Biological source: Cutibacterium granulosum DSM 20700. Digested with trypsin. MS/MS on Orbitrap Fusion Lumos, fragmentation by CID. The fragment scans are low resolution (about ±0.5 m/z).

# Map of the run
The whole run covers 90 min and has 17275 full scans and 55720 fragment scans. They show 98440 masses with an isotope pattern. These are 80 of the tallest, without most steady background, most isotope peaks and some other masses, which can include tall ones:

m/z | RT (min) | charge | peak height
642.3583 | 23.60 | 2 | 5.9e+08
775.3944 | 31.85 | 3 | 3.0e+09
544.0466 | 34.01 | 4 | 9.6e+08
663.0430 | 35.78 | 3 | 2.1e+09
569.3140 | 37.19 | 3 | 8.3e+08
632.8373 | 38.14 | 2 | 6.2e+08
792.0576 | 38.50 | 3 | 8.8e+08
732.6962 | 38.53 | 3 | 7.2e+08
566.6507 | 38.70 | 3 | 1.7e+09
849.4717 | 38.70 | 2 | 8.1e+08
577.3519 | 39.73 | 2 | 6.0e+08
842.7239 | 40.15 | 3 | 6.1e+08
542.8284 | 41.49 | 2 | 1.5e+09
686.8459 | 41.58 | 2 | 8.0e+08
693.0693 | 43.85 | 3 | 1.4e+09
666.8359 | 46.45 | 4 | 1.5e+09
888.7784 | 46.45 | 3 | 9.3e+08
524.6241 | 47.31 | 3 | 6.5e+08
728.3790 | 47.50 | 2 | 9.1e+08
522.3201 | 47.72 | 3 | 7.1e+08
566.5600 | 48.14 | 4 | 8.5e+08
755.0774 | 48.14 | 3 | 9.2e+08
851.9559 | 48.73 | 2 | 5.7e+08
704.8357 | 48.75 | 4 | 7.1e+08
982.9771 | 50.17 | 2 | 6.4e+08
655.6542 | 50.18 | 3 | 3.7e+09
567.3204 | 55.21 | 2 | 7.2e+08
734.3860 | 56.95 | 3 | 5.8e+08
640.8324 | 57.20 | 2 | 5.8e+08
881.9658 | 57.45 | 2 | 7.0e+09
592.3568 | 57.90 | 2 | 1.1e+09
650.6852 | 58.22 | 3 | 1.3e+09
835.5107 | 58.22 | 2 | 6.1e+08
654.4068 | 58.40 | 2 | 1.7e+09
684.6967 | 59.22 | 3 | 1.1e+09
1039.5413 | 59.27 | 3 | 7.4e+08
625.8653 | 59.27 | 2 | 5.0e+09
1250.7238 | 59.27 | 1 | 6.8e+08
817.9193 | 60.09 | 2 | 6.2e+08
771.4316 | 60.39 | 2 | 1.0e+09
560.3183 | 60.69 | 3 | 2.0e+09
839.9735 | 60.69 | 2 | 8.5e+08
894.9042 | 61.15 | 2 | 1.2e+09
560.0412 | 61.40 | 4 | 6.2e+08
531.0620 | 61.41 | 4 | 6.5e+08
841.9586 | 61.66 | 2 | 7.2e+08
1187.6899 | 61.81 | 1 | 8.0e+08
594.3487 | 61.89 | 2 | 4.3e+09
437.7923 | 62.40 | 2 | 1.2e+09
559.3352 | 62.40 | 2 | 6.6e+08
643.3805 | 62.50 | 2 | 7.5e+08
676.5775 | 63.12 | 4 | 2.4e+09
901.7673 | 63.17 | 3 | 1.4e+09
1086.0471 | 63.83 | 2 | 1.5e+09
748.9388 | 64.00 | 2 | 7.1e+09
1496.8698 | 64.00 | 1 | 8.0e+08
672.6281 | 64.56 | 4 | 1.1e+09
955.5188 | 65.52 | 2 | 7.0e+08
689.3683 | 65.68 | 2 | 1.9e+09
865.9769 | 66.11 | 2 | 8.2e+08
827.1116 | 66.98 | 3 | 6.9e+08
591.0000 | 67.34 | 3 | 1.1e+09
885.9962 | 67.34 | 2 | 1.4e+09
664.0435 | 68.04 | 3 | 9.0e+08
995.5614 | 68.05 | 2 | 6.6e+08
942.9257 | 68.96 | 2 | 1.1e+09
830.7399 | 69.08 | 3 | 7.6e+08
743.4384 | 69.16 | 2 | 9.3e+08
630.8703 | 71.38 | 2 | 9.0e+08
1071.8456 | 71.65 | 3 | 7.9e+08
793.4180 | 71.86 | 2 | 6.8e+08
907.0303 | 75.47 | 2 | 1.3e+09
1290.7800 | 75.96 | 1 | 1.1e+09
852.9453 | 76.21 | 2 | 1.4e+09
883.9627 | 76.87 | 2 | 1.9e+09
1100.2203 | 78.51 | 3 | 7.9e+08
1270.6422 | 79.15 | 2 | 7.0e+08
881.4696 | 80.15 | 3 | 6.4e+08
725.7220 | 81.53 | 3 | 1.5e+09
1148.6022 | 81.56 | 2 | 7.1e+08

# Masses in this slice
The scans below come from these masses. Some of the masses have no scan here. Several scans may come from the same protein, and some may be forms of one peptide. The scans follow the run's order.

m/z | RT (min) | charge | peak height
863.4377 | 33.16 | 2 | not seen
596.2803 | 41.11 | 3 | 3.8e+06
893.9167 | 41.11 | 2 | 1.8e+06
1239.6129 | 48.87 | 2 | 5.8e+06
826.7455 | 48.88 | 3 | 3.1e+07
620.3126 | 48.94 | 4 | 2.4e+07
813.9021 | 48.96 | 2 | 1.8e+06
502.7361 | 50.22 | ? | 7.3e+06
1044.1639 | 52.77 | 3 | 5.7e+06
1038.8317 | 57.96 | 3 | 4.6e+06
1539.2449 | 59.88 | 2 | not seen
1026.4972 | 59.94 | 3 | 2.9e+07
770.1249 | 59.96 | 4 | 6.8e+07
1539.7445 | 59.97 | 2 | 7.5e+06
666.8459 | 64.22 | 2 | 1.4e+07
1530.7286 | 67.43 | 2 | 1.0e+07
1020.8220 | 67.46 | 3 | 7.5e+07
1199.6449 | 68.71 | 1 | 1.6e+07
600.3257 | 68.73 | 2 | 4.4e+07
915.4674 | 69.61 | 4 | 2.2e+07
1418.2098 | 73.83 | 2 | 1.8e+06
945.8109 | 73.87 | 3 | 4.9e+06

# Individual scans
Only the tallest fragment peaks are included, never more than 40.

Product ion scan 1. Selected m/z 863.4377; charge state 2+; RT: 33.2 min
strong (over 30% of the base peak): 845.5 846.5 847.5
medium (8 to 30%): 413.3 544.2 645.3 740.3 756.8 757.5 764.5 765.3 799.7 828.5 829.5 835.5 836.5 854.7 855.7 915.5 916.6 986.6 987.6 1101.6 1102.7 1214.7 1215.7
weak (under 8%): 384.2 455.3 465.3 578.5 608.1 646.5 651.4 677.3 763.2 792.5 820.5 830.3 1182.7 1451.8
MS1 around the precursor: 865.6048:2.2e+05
Assignments:
m/z 384.2: b4
m/z 413.3: y3
m/z 544.2: y4
m/z 608.1: y11++
m/z 645.3: y5
m/z 646.5: y5 isotope
m/z 740.3: b7
m/z 854.7: precursor-H2O++
m/z 915.5: y8
m/z 986.6: y9
m/z 987.6: y9 isotope
m/z 1101.6: y10
m/z 1102.7: y10 isotope
m/z 1182.7: b12
m/z 1214.7: y11
m/z 1215.7: y11 isotope
Sequence: ALQAQIDAGNVTMHTR
Reliability: firm

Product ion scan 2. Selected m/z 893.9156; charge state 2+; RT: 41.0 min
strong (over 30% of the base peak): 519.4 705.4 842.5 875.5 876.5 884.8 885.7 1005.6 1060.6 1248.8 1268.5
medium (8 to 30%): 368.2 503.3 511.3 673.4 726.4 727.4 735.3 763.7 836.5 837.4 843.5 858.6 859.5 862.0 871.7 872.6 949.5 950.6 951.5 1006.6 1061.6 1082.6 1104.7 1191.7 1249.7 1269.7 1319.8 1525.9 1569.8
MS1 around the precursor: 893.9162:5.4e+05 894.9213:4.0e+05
Assignments:
m/z 503.3: y8++
m/z 511.3: a5
m/z 519.4: y5
m/z 705.4: y6
m/z 735.3: y13++
m/z 763.7: y14++
m/z 842.5: y7
m/z 843.5: y7 isotope
m/z 884.8: precursor-H2O++
m/z 1005.6: y8
m/z 1006.6: y8 isotope
m/z 1082.6: b10
m/z 1104.7: y9
m/z 1191.7: y10
m/z 1248.8: y11
m/z 1249.7: y11 isotope
m/z 1268.5: b11
m/z 1525.9: y14
m/z 1569.8: b14
Sequence: C(+57.02)TGGYGSVYHWSTLAK
Reliability: firm

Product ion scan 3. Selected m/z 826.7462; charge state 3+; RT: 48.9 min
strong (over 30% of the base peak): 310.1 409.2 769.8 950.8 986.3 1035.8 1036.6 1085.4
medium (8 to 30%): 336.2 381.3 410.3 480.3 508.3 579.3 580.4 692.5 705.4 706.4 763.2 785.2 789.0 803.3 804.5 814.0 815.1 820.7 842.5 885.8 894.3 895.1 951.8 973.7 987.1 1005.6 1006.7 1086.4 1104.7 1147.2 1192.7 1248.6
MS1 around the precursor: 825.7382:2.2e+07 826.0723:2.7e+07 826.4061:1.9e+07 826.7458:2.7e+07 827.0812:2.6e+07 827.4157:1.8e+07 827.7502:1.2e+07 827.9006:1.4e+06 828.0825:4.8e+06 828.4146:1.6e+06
Compared with scan 2, this peptide measures about 691.40 Da heavier. The peaks in common include that scan's y6, y7, y8, y9 and y11.
Assignments:
m/z 310.1: b3
m/z 381.3: a4
m/z 409.2: b4
m/z 410.3: b4 isotope
m/z 480.3: a5
m/z 508.3: b5
m/z 579.3: b6
m/z 692.5: b7
m/z 705.4: y6
m/z 769.8: y21+++
m/z 814.0: y15++
m/z 842.5: y7
m/z 894.3: y16++
m/z 950.8: y17++
m/z 986.3: y18++
m/z 1005.6: y8
m/z 1006.7: y8 isotope
m/z 1035.8: y19++
m/z 1085.4: y20++
m/z 1104.7: y9
m/z 1248.6: y11
Sequence: TAHVVALC(+57.02)TGGYGSVYHWSTLAK
Reliability: firm

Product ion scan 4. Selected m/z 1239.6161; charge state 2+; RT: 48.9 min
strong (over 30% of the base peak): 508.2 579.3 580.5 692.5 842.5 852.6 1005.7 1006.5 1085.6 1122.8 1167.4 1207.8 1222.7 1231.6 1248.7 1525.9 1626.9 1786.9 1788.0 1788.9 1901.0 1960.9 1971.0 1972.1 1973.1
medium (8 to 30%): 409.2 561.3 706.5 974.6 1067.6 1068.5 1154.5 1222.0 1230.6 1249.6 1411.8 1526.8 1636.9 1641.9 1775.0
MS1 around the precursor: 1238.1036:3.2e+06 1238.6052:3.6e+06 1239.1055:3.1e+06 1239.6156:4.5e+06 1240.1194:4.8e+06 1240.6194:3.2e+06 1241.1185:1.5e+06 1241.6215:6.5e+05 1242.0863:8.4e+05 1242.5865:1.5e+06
The same neutral mass as scan 3, at another charge and at about the same time. Recurring here: that scan's b4, b6, b7, y7, y8 and y11.
Assignments:
m/z 409.2: b4
m/z 561.3: b6-H2O
m/z 579.3: b6
m/z 580.5: b6 isotope
m/z 692.5: b7
m/z 706.5: y12++
m/z 842.5: y7
m/z 852.6: b8
m/z 1005.7: y8
m/z 1006.5: y8 isotope
m/z 1067.6: b11
m/z 1248.7: y11
m/z 1249.6: y11 isotope
m/z 1411.8: y12
m/z 1525.9: y14
m/z 1526.8: y14 isotope
m/z 1626.9: y15
m/z 1636.9: b16
m/z 1786.9: y16
m/z 1788.0: y16 isotope
m/z 1971.0: y18
Sequence: TAHVVALC(+57.02)TGGYGSVYHWSTLAK
Reliability: good

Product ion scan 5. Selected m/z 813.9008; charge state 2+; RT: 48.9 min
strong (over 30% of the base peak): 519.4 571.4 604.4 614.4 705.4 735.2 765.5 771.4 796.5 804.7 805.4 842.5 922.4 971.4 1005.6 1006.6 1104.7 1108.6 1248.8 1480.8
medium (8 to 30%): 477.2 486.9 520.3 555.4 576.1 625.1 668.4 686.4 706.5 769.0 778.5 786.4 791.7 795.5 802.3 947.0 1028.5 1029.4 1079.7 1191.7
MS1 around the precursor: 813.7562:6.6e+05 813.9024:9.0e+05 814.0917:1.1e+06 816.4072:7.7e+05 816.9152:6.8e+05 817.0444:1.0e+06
Compared with scan 2, the neutral mass is about 160.03 Da lighter. The peaks in common include scan 2's y5, y6, y7, y8, y9, y10, y11 and y13++. Shifted by that mass: scan 2's b10 to 922.4 (b9 here), b11 to 1108.6 (b10 here).
Assignments:
m/z 519.4: y5
m/z 520.3: y5 isotope
m/z 604.4: b7-H2O
m/z 625.1: y11++
m/z 705.4: y6
m/z 706.5: y6 isotope
m/z 735.2: y13++
m/z 804.7: precursor-H2O++
m/z 842.5: y7
m/z 922.4: b9
m/z 1005.6: y8
m/z 1006.6: y8 isotope
m/z 1104.7: y9
m/z 1108.6: b10
m/z 1191.7: y10
m/z 1248.8: y11
m/z 1480.8: b14
Sequence: TGGYGSVYHWSTLAK
Reliability: firm

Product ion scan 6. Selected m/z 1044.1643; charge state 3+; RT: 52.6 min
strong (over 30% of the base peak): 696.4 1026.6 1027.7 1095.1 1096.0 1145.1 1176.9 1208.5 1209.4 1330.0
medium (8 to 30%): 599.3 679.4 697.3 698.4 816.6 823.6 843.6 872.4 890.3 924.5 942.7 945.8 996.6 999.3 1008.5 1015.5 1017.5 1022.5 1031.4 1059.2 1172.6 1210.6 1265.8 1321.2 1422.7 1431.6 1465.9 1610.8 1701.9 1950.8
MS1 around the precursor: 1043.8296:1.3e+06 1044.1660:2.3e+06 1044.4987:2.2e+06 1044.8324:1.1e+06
Assignments:
m/z 696.4: b7-H2O
m/z 697.3: b7-H2O isotope
m/z 872.4: y16++
m/z 924.5: b9-H2O
m/z 996.6: b10-NH3
m/z 1095.1: y20++
m/z 1176.9: b23-H2O++
m/z 1209.4: y22++
m/z 1265.8: y23++
m/z 1330.0: y24++
m/z 1422.7: y26++
m/z 1701.9: b16
Sequence: GETGQQLEVAC(+57.02)SQALQ(+0.98)AQIDAGNVTM(+15.99)HTR
Reliability: speculative
Runners-up: GETGQQLEVAC(+57.02)SQALQAQIDAGN(+0.98)VTM(+15.99)HTR (speculative); GETGQQLEVAC(+57.02)SQ(+0.98)ALQAQIDAGNVTM(+15.99)HTR (speculative); GETGQQLEVAC(+57.02)SQALQAQ(+0.98)IDAGNVTM(+15.99)HTR (speculative)

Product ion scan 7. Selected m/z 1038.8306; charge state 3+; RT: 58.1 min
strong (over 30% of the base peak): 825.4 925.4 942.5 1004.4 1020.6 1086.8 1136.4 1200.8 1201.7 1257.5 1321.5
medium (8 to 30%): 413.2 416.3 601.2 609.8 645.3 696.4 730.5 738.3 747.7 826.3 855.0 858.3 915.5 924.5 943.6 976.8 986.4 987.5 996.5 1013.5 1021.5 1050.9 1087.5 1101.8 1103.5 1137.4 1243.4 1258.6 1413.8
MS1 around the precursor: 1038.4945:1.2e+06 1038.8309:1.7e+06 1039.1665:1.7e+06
Assignments:
m/z 413.2: y3
m/z 601.2: b6
m/z 645.3: y5
m/z 696.4: b7-H2O
m/z 730.5: b14++
m/z 825.4: b8-H2O
m/z 826.3: b8-H2O isotope
m/z 858.3: y7
m/z 915.5: y8
m/z 924.5: b9-H2O
m/z 925.4: b9-NH3
m/z 942.5: b9
m/z 943.6: b9 isotope
m/z 976.8: y27+++
m/z 986.4: y9
m/z 987.5: y9 isotope
m/z 996.5: b10-NH3
m/z 1013.5: b10
m/z 1050.9: y19++
m/z 1086.8: y20++
m/z 1101.8: y10
m/z 1136.4: y21++
m/z 1200.8: y22++
m/z 1243.4: b12-NH3
m/z 1257.5: y23++
m/z 1321.5: y24++
m/z 1413.8: y13 or y26++
Sequence: GETGQQLEVAC(+57.02)SQALQAQIDAGNVTMHTR picked at isotope +1
Reliability: fair
Runners-up: GETGQQLEVAC(+57.02)SQALQ(+0.98)AQIDAGNVTMHTR (speculative)

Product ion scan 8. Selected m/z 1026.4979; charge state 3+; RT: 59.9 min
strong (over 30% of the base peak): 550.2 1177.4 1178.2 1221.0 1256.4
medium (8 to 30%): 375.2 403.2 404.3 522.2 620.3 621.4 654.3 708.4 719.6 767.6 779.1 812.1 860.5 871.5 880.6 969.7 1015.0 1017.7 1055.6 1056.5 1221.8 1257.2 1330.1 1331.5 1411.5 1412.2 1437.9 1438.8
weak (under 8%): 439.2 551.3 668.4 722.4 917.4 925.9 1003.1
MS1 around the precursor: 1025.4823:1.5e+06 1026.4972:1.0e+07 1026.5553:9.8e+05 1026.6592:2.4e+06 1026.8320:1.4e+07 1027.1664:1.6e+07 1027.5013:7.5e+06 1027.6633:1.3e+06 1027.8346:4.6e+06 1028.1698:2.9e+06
Assignments:
m/z 403.2: b4-NH3
m/z 550.2: b5-NH3
m/z 551.3: b5-NH3 isotope
m/z 620.3: b6-H2O or y11++
m/z 621.4: b6-NH3
m/z 668.4: y5-NH3
m/z 708.4: b7-NH3
m/z 719.6: y13++
m/z 779.1: y14-H2O++ or y20-H2O+++
m/z 812.1: b14-H2O++
m/z 860.5: b15-H2O++
m/z 917.4: y16-NH3++
m/z 925.9: y16++
m/z 1003.1: b18-H2O++
m/z 1055.6: y9
m/z 1056.5: y9 isotope
m/z 1177.4: y20++
m/z 1221.0: y21++
m/z 1256.4: y22++
m/z 1330.1: y23++
m/z 1411.5: y24++
m/z 1437.9: y13 or y25-H2O++
Sequence: QGAYFASPC(+57.02)FVQFHPTALPVSSHWQSK
Reliability: good

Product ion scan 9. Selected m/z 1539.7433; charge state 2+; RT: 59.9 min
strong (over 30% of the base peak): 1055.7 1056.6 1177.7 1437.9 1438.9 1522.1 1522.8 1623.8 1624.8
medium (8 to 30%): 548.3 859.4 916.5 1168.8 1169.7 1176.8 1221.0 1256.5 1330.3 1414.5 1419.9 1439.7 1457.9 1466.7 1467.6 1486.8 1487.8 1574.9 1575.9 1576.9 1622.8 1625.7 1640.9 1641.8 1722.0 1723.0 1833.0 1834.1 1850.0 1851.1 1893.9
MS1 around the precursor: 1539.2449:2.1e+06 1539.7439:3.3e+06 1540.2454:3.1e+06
Relative to scan 8, this peptide measures about 1.00 Da heavier. The peaks in common include that scan's y9, y20++ and y23++.
Assignments:
m/z 548.3: y4
m/z 859.4: y7
m/z 1055.7: y9
m/z 1056.6: y9 isotope
m/z 1168.8: y10
m/z 1169.7: y10 isotope
m/z 1177.7: y20++
m/z 1330.3: y23++
m/z 1419.9: y13-H2O
m/z 1437.9: y13
m/z 1438.9: y13 isotope
m/z 1486.8: b13-H2O
m/z 1487.8: b13-H2O isotope
m/z 1574.9: y14
m/z 1575.9: y14 isotope
m/z 1623.8: b14-H2O
m/z 1624.8: b14-H2O isotope
m/z 1722.0: y15
m/z 1723.0: y15 isotope
m/z 1833.0: y16-H2O
m/z 1893.9: b17-NH3
Sequence: QGAYFASPC(+57.02)FVQ(+0.98)FHPTALPVSSHWQSK
Reliability: fair
Runners-up: QGAYFASPC(+57.02)FVQFHPTALPVSSHWQSK picked at isotope +1 (speculative)

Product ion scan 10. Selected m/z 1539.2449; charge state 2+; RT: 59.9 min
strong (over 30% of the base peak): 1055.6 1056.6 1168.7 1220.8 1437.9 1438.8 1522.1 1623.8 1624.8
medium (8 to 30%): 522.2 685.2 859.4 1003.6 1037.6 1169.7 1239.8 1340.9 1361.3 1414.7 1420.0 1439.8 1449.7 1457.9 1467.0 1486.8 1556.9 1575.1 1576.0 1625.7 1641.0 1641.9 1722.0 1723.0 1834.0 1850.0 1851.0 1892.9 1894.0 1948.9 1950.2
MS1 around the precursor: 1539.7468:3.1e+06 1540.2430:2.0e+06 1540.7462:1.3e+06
Assignments:
m/z 859.4: y7
m/z 1037.6: y9-H2O
m/z 1055.6: y9
m/z 1056.6: y9 isotope
m/z 1168.7: y10
m/z 1169.7: y10 isotope
m/z 1220.8: y21++
m/z 1239.8: y11
m/z 1340.9: y12
m/z 1437.9: y13
m/z 1438.8: y13 isotope
m/z 1486.8: b13-NH3
m/z 1556.9: y14-H2O
m/z 1575.1: y14
m/z 1576.0: y14 isotope
m/z 1623.8: b14-NH3
m/z 1624.8: b14-NH3 isotope
m/z 1641.0: b14
m/z 1641.9: b14 isotope
m/z 1722.0: y15
m/z 1723.0: y15 isotope
m/z 1850.0: y16
m/z 1892.9: b17-NH3
m/z 1894.0: b17-NH3 isotope
Sequence: QGAYFASPC(+57.02)FVQFHPTALPVSSHWQSK
Reliability: good

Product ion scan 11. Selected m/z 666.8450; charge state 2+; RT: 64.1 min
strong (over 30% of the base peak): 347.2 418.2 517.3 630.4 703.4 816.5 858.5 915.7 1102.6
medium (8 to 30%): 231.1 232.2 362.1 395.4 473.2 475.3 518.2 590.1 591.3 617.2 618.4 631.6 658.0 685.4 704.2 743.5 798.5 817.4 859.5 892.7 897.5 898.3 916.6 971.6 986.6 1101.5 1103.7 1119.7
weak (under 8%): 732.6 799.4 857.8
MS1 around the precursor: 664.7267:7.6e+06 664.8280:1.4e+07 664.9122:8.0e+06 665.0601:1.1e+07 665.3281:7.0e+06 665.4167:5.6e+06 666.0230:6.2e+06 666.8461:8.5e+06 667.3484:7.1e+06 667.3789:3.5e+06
Assignments:
m/z 231.1: b2
m/z 232.2: y2
m/z 347.2: y3
m/z 362.1: b3
m/z 418.2: y4
m/z 475.3: b4
m/z 517.3: y5
m/z 518.2: y5 isotope
m/z 630.4: y6
m/z 631.6: y6 isotope
m/z 658.0: precursor-H2O++
m/z 685.4: b6-H2O
m/z 703.4: b6
m/z 704.2: b6 isotope
m/z 743.5: y7
m/z 798.5: b7-H2O
m/z 816.5: b7
m/z 817.4: b7 isotope
m/z 858.5: y8
m/z 859.5: y8 isotope
m/z 897.5: b8-H2O
m/z 915.7: b8
m/z 916.6: b8 isotope
m/z 971.6: y9
m/z 986.6: b9
m/z 1101.5: b10
m/z 1102.6: y10
m/z 1103.7: y10 isotope
Sequence: TEMLDLIVADGR
Reliability: firm

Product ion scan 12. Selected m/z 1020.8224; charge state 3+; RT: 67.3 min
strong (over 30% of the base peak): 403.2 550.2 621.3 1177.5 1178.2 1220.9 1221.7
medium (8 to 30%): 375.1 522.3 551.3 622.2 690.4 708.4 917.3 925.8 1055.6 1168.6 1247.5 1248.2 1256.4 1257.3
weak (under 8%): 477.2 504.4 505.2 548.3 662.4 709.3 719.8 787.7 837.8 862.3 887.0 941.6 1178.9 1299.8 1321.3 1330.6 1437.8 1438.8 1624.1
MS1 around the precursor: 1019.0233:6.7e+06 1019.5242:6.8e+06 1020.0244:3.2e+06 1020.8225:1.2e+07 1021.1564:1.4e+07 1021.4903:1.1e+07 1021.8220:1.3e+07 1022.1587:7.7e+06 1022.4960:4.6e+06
Compared with scan 8, this peptide measures about 17.03 Da lighter. Shared peaks include that scan's y9, y13++, y16++, y20++, y21++ and y22++.
Assignments:
m/z 375.1: a4
m/z 403.2: b4
m/z 522.3: a5
m/z 548.3: y4
m/z 550.2: b5
m/z 551.3: b5 isotope
m/z 621.3: b6
m/z 622.2: b6 isotope
m/z 690.4: b7-H2O
m/z 708.4: b7
m/z 709.3: b7 isotope
m/z 719.8: y13++
m/z 787.7: y14++
m/z 837.8: y22+++
m/z 887.0: y23+++
m/z 925.8: y16++
m/z 1055.6: y9
m/z 1168.6: y10
m/z 1177.5: y20++
m/z 1220.9: y21++
m/z 1221.7: y11-H2O
m/z 1248.2: b23-H2O++
m/z 1256.4: y22++
m/z 1437.8: y13
Sequence: (-17.03)-QGAYFASPC(+57.02)FVQFHPTALPVSSHWQSK
Reliability: good

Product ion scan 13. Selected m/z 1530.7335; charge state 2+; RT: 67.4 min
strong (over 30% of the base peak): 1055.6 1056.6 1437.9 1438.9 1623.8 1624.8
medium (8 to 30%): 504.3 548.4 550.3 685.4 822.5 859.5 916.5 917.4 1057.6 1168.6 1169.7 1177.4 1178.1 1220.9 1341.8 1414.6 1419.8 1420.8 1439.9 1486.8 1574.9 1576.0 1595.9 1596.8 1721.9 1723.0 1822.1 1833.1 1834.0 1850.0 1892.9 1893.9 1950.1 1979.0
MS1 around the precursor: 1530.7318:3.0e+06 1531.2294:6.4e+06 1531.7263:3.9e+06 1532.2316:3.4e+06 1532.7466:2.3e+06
The same neutral mass as scan 12, in a different charge state and at about the same time. Shared peaks include scan 12's b5, y4, y9, y10, y13, y20++ and y21++.
Assignments:
m/z 548.4: y4
m/z 550.3: b5
m/z 685.4: y5
m/z 859.5: y7
m/z 916.5: y16-H2O++
m/z 1055.6: y9
m/z 1056.6: y9 isotope
m/z 1168.6: y10
m/z 1169.7: y10 isotope
m/z 1177.4: y20++
m/z 1220.9: y21++
m/z 1419.8: y13-H2O
m/z 1420.8: y13-NH3
m/z 1437.9: y13
m/z 1438.9: y13 isotope
m/z 1486.8: b13
m/z 1574.9: y14
m/z 1576.0: y14 isotope
m/z 1623.8: b14
m/z 1624.8: b14 isotope
m/z 1721.9: y15
m/z 1723.0: y15 isotope
m/z 1833.1: y16-NH3
m/z 1834.0: y16-NH3 isotope
m/z 1850.0: y16
m/z 1892.9: b17
m/z 1893.9: b17 isotope
Sequence: (-17.03)-QGAYFASPC(+57.02)FVQFHPTALPVSSHWQSK
Reliability: firm

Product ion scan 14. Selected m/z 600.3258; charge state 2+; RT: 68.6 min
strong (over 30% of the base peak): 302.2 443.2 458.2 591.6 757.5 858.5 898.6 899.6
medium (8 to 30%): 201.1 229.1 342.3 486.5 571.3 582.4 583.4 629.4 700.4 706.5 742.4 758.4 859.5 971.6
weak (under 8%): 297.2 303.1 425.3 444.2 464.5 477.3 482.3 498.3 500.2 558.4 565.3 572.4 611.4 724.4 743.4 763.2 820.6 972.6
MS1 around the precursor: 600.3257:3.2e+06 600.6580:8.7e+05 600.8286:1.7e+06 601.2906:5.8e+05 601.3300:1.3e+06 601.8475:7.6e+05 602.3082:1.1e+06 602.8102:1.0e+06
Assignments:
m/z 201.1: a2
m/z 229.1: b2
m/z 302.2: y2
m/z 342.3: b3
m/z 425.3: b4-H2O
m/z 443.2: b4
m/z 444.2: b4 isotope
m/z 458.2: y3
m/z 477.3: y8-H2O++
m/z 482.3: b5-H2O
m/z 486.5: y8++
m/z 498.3: b9++
m/z 500.2: b5
m/z 571.3: y4
m/z 572.4: y4 isotope
m/z 591.6: precursor-H2O++
m/z 611.4: b6-H2O
m/z 629.4: b6
m/z 700.4: y5
m/z 724.4: b7-H2O
m/z 742.4: b7
m/z 743.4: b7 isotope
m/z 757.5: y6
m/z 758.4: y6 isotope
m/z 858.5: y7
m/z 859.5: y7 isotope
m/z 898.6: b8
m/z 899.6: b8 isotope
m/z 971.6: y8
m/z 972.6: y8 isotope
Sequence: DLLTGEIRPW
Reliability: firm

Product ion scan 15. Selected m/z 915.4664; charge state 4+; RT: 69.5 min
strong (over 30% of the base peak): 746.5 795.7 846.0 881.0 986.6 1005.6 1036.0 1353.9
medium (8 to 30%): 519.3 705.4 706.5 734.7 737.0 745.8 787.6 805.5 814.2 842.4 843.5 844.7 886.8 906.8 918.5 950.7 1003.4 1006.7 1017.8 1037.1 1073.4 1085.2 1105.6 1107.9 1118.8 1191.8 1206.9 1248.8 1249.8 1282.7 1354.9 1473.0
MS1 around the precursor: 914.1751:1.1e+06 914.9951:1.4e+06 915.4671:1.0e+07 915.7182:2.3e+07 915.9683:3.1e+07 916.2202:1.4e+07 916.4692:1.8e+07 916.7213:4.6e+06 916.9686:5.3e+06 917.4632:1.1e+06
Compared with scan 4, this peptide measures about 1180.62 Da heavier. Shared peaks include that scan's y7, y8 and y11.
Assignments:
m/z 519.3: y5
m/z 705.4: y6
m/z 745.8: b13++
m/z 795.7: b14++
m/z 814.2: y15++
m/z 842.4: y7
m/z 950.7: y17++
m/z 1005.6: y8
m/z 1006.7: y8 isotope
m/z 1036.0: y19++
m/z 1085.2: y20++
m/z 1191.8: y10
m/z 1248.8: y11
m/z 1249.8: y11 isotope
m/z 1282.7: b11
m/z 1353.9: b12
m/z 1354.9: b12 isotope
Sequence: DLLTGEIRPWTAHVVALC(+57.02)TGGYGSVYHWSTLAK
Reliability: good

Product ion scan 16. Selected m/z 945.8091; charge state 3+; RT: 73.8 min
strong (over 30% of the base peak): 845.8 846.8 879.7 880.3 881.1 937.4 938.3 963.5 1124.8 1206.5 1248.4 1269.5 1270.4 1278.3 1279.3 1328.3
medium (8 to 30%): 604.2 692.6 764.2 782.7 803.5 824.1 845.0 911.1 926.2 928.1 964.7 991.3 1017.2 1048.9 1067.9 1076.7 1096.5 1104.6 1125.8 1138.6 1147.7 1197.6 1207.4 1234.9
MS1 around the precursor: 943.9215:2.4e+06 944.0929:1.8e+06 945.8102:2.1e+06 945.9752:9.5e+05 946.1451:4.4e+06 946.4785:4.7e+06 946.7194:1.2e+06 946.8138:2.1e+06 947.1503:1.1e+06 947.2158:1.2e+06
Assignments:
m/z 803.5: y8
m/z 845.0: b15++
m/z 880.3: b16++
m/z 928.1: b17-H2O++
m/z 937.4: b17++
m/z 963.5: y9
m/z 1017.2: b18++
m/z 1067.9: b19++
m/z 1076.7: y10
m/z 1096.5: b20++
m/z 1124.8: b21++
m/z 1147.7: y11
m/z 1206.5: b22++
m/z 1234.9: b23++
m/z 1278.3: b24++
Sequence: DLLTGEIRPWTAHVVALC(+57.02)TGGYGSVY
Reliability: good

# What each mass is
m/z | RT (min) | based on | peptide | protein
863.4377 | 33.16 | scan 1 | ALQAQIDAGNVTMHTR | sdhA
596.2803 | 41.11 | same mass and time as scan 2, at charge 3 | C(+57.02)TGGYGSVYHWSTLAK | sdhA
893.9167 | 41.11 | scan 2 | C(+57.02)TGGYGSVYHWSTLAK | sdhA
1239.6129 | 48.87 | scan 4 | TAHVVALC(+57.02)TGGYGSVYHWSTLAK | sdhA
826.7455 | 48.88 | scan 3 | TAHVVALC(+57.02)TGGYGSVYHWSTLAK | sdhA
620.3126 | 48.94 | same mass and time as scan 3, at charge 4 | TAHVVALC(+57.02)TGGYGSVYHWSTLAK | sdhA
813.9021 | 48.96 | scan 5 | TGGYGSVYHWSTLAK | sdhA
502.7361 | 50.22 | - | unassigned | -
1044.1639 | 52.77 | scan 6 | GETGQQLEVAC(+57.02)SQALQ(+0.98)AQIDAGNVTM(+15.99)HTR (only a guess) | sdhA, if the peptide is right
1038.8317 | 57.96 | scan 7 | GETGQQLEVAC(+57.02)SQALQAQIDAGNVTMHTR picked at isotope +1 (uncertain) | sdhA, if the peptide is right
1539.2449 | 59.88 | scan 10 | QGAYFASPC(+57.02)FVQFHPTALPVSSHWQSK | sdhA
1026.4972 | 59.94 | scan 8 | QGAYFASPC(+57.02)FVQFHPTALPVSSHWQSK | sdhA
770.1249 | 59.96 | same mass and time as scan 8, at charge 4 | QGAYFASPC(+57.02)FVQFHPTALPVSSHWQSK | sdhA
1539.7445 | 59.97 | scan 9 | QGAYFASPC(+57.02)FVQ(+0.98)FHPTALPVSSHWQSK (uncertain) | sdhA
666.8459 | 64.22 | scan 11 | TEMLDLIVADGR | sdhA
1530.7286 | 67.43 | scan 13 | (-17.03)-QGAYFASPC(+57.02)FVQFHPTALPVSSHWQSK | sdhA
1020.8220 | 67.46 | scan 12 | (-17.03)-QGAYFASPC(+57.02)FVQFHPTALPVSSHWQSK | sdhA
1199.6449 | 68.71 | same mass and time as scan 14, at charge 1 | DLLTGEIRPW | sdhA
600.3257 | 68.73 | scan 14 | DLLTGEIRPW | sdhA
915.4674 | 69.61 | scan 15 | DLLTGEIRPWTAHVVALC(+57.02)TGGYGSVYHWSTLAK | sdhA
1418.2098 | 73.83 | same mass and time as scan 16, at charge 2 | DLLTGEIRPWTAHVVALC(+57.02)TGGYGSVY | sdhA
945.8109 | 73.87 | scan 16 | DLLTGEIRPWTAHVVALC(+57.02)TGGYGSVY | sdhA

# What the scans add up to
- Scans 1, 2, 3, 4, 5, 8, 9, 10, 11, 12, 13, 14, 15 and 16: 9 peptides of Succinate dehydrogenase (sdhA, A0A9X5LTU8). These scans cover residues 186-213, 221-253 and 266-292 of its 650 residues. Scans 6 and 7 may belong here too.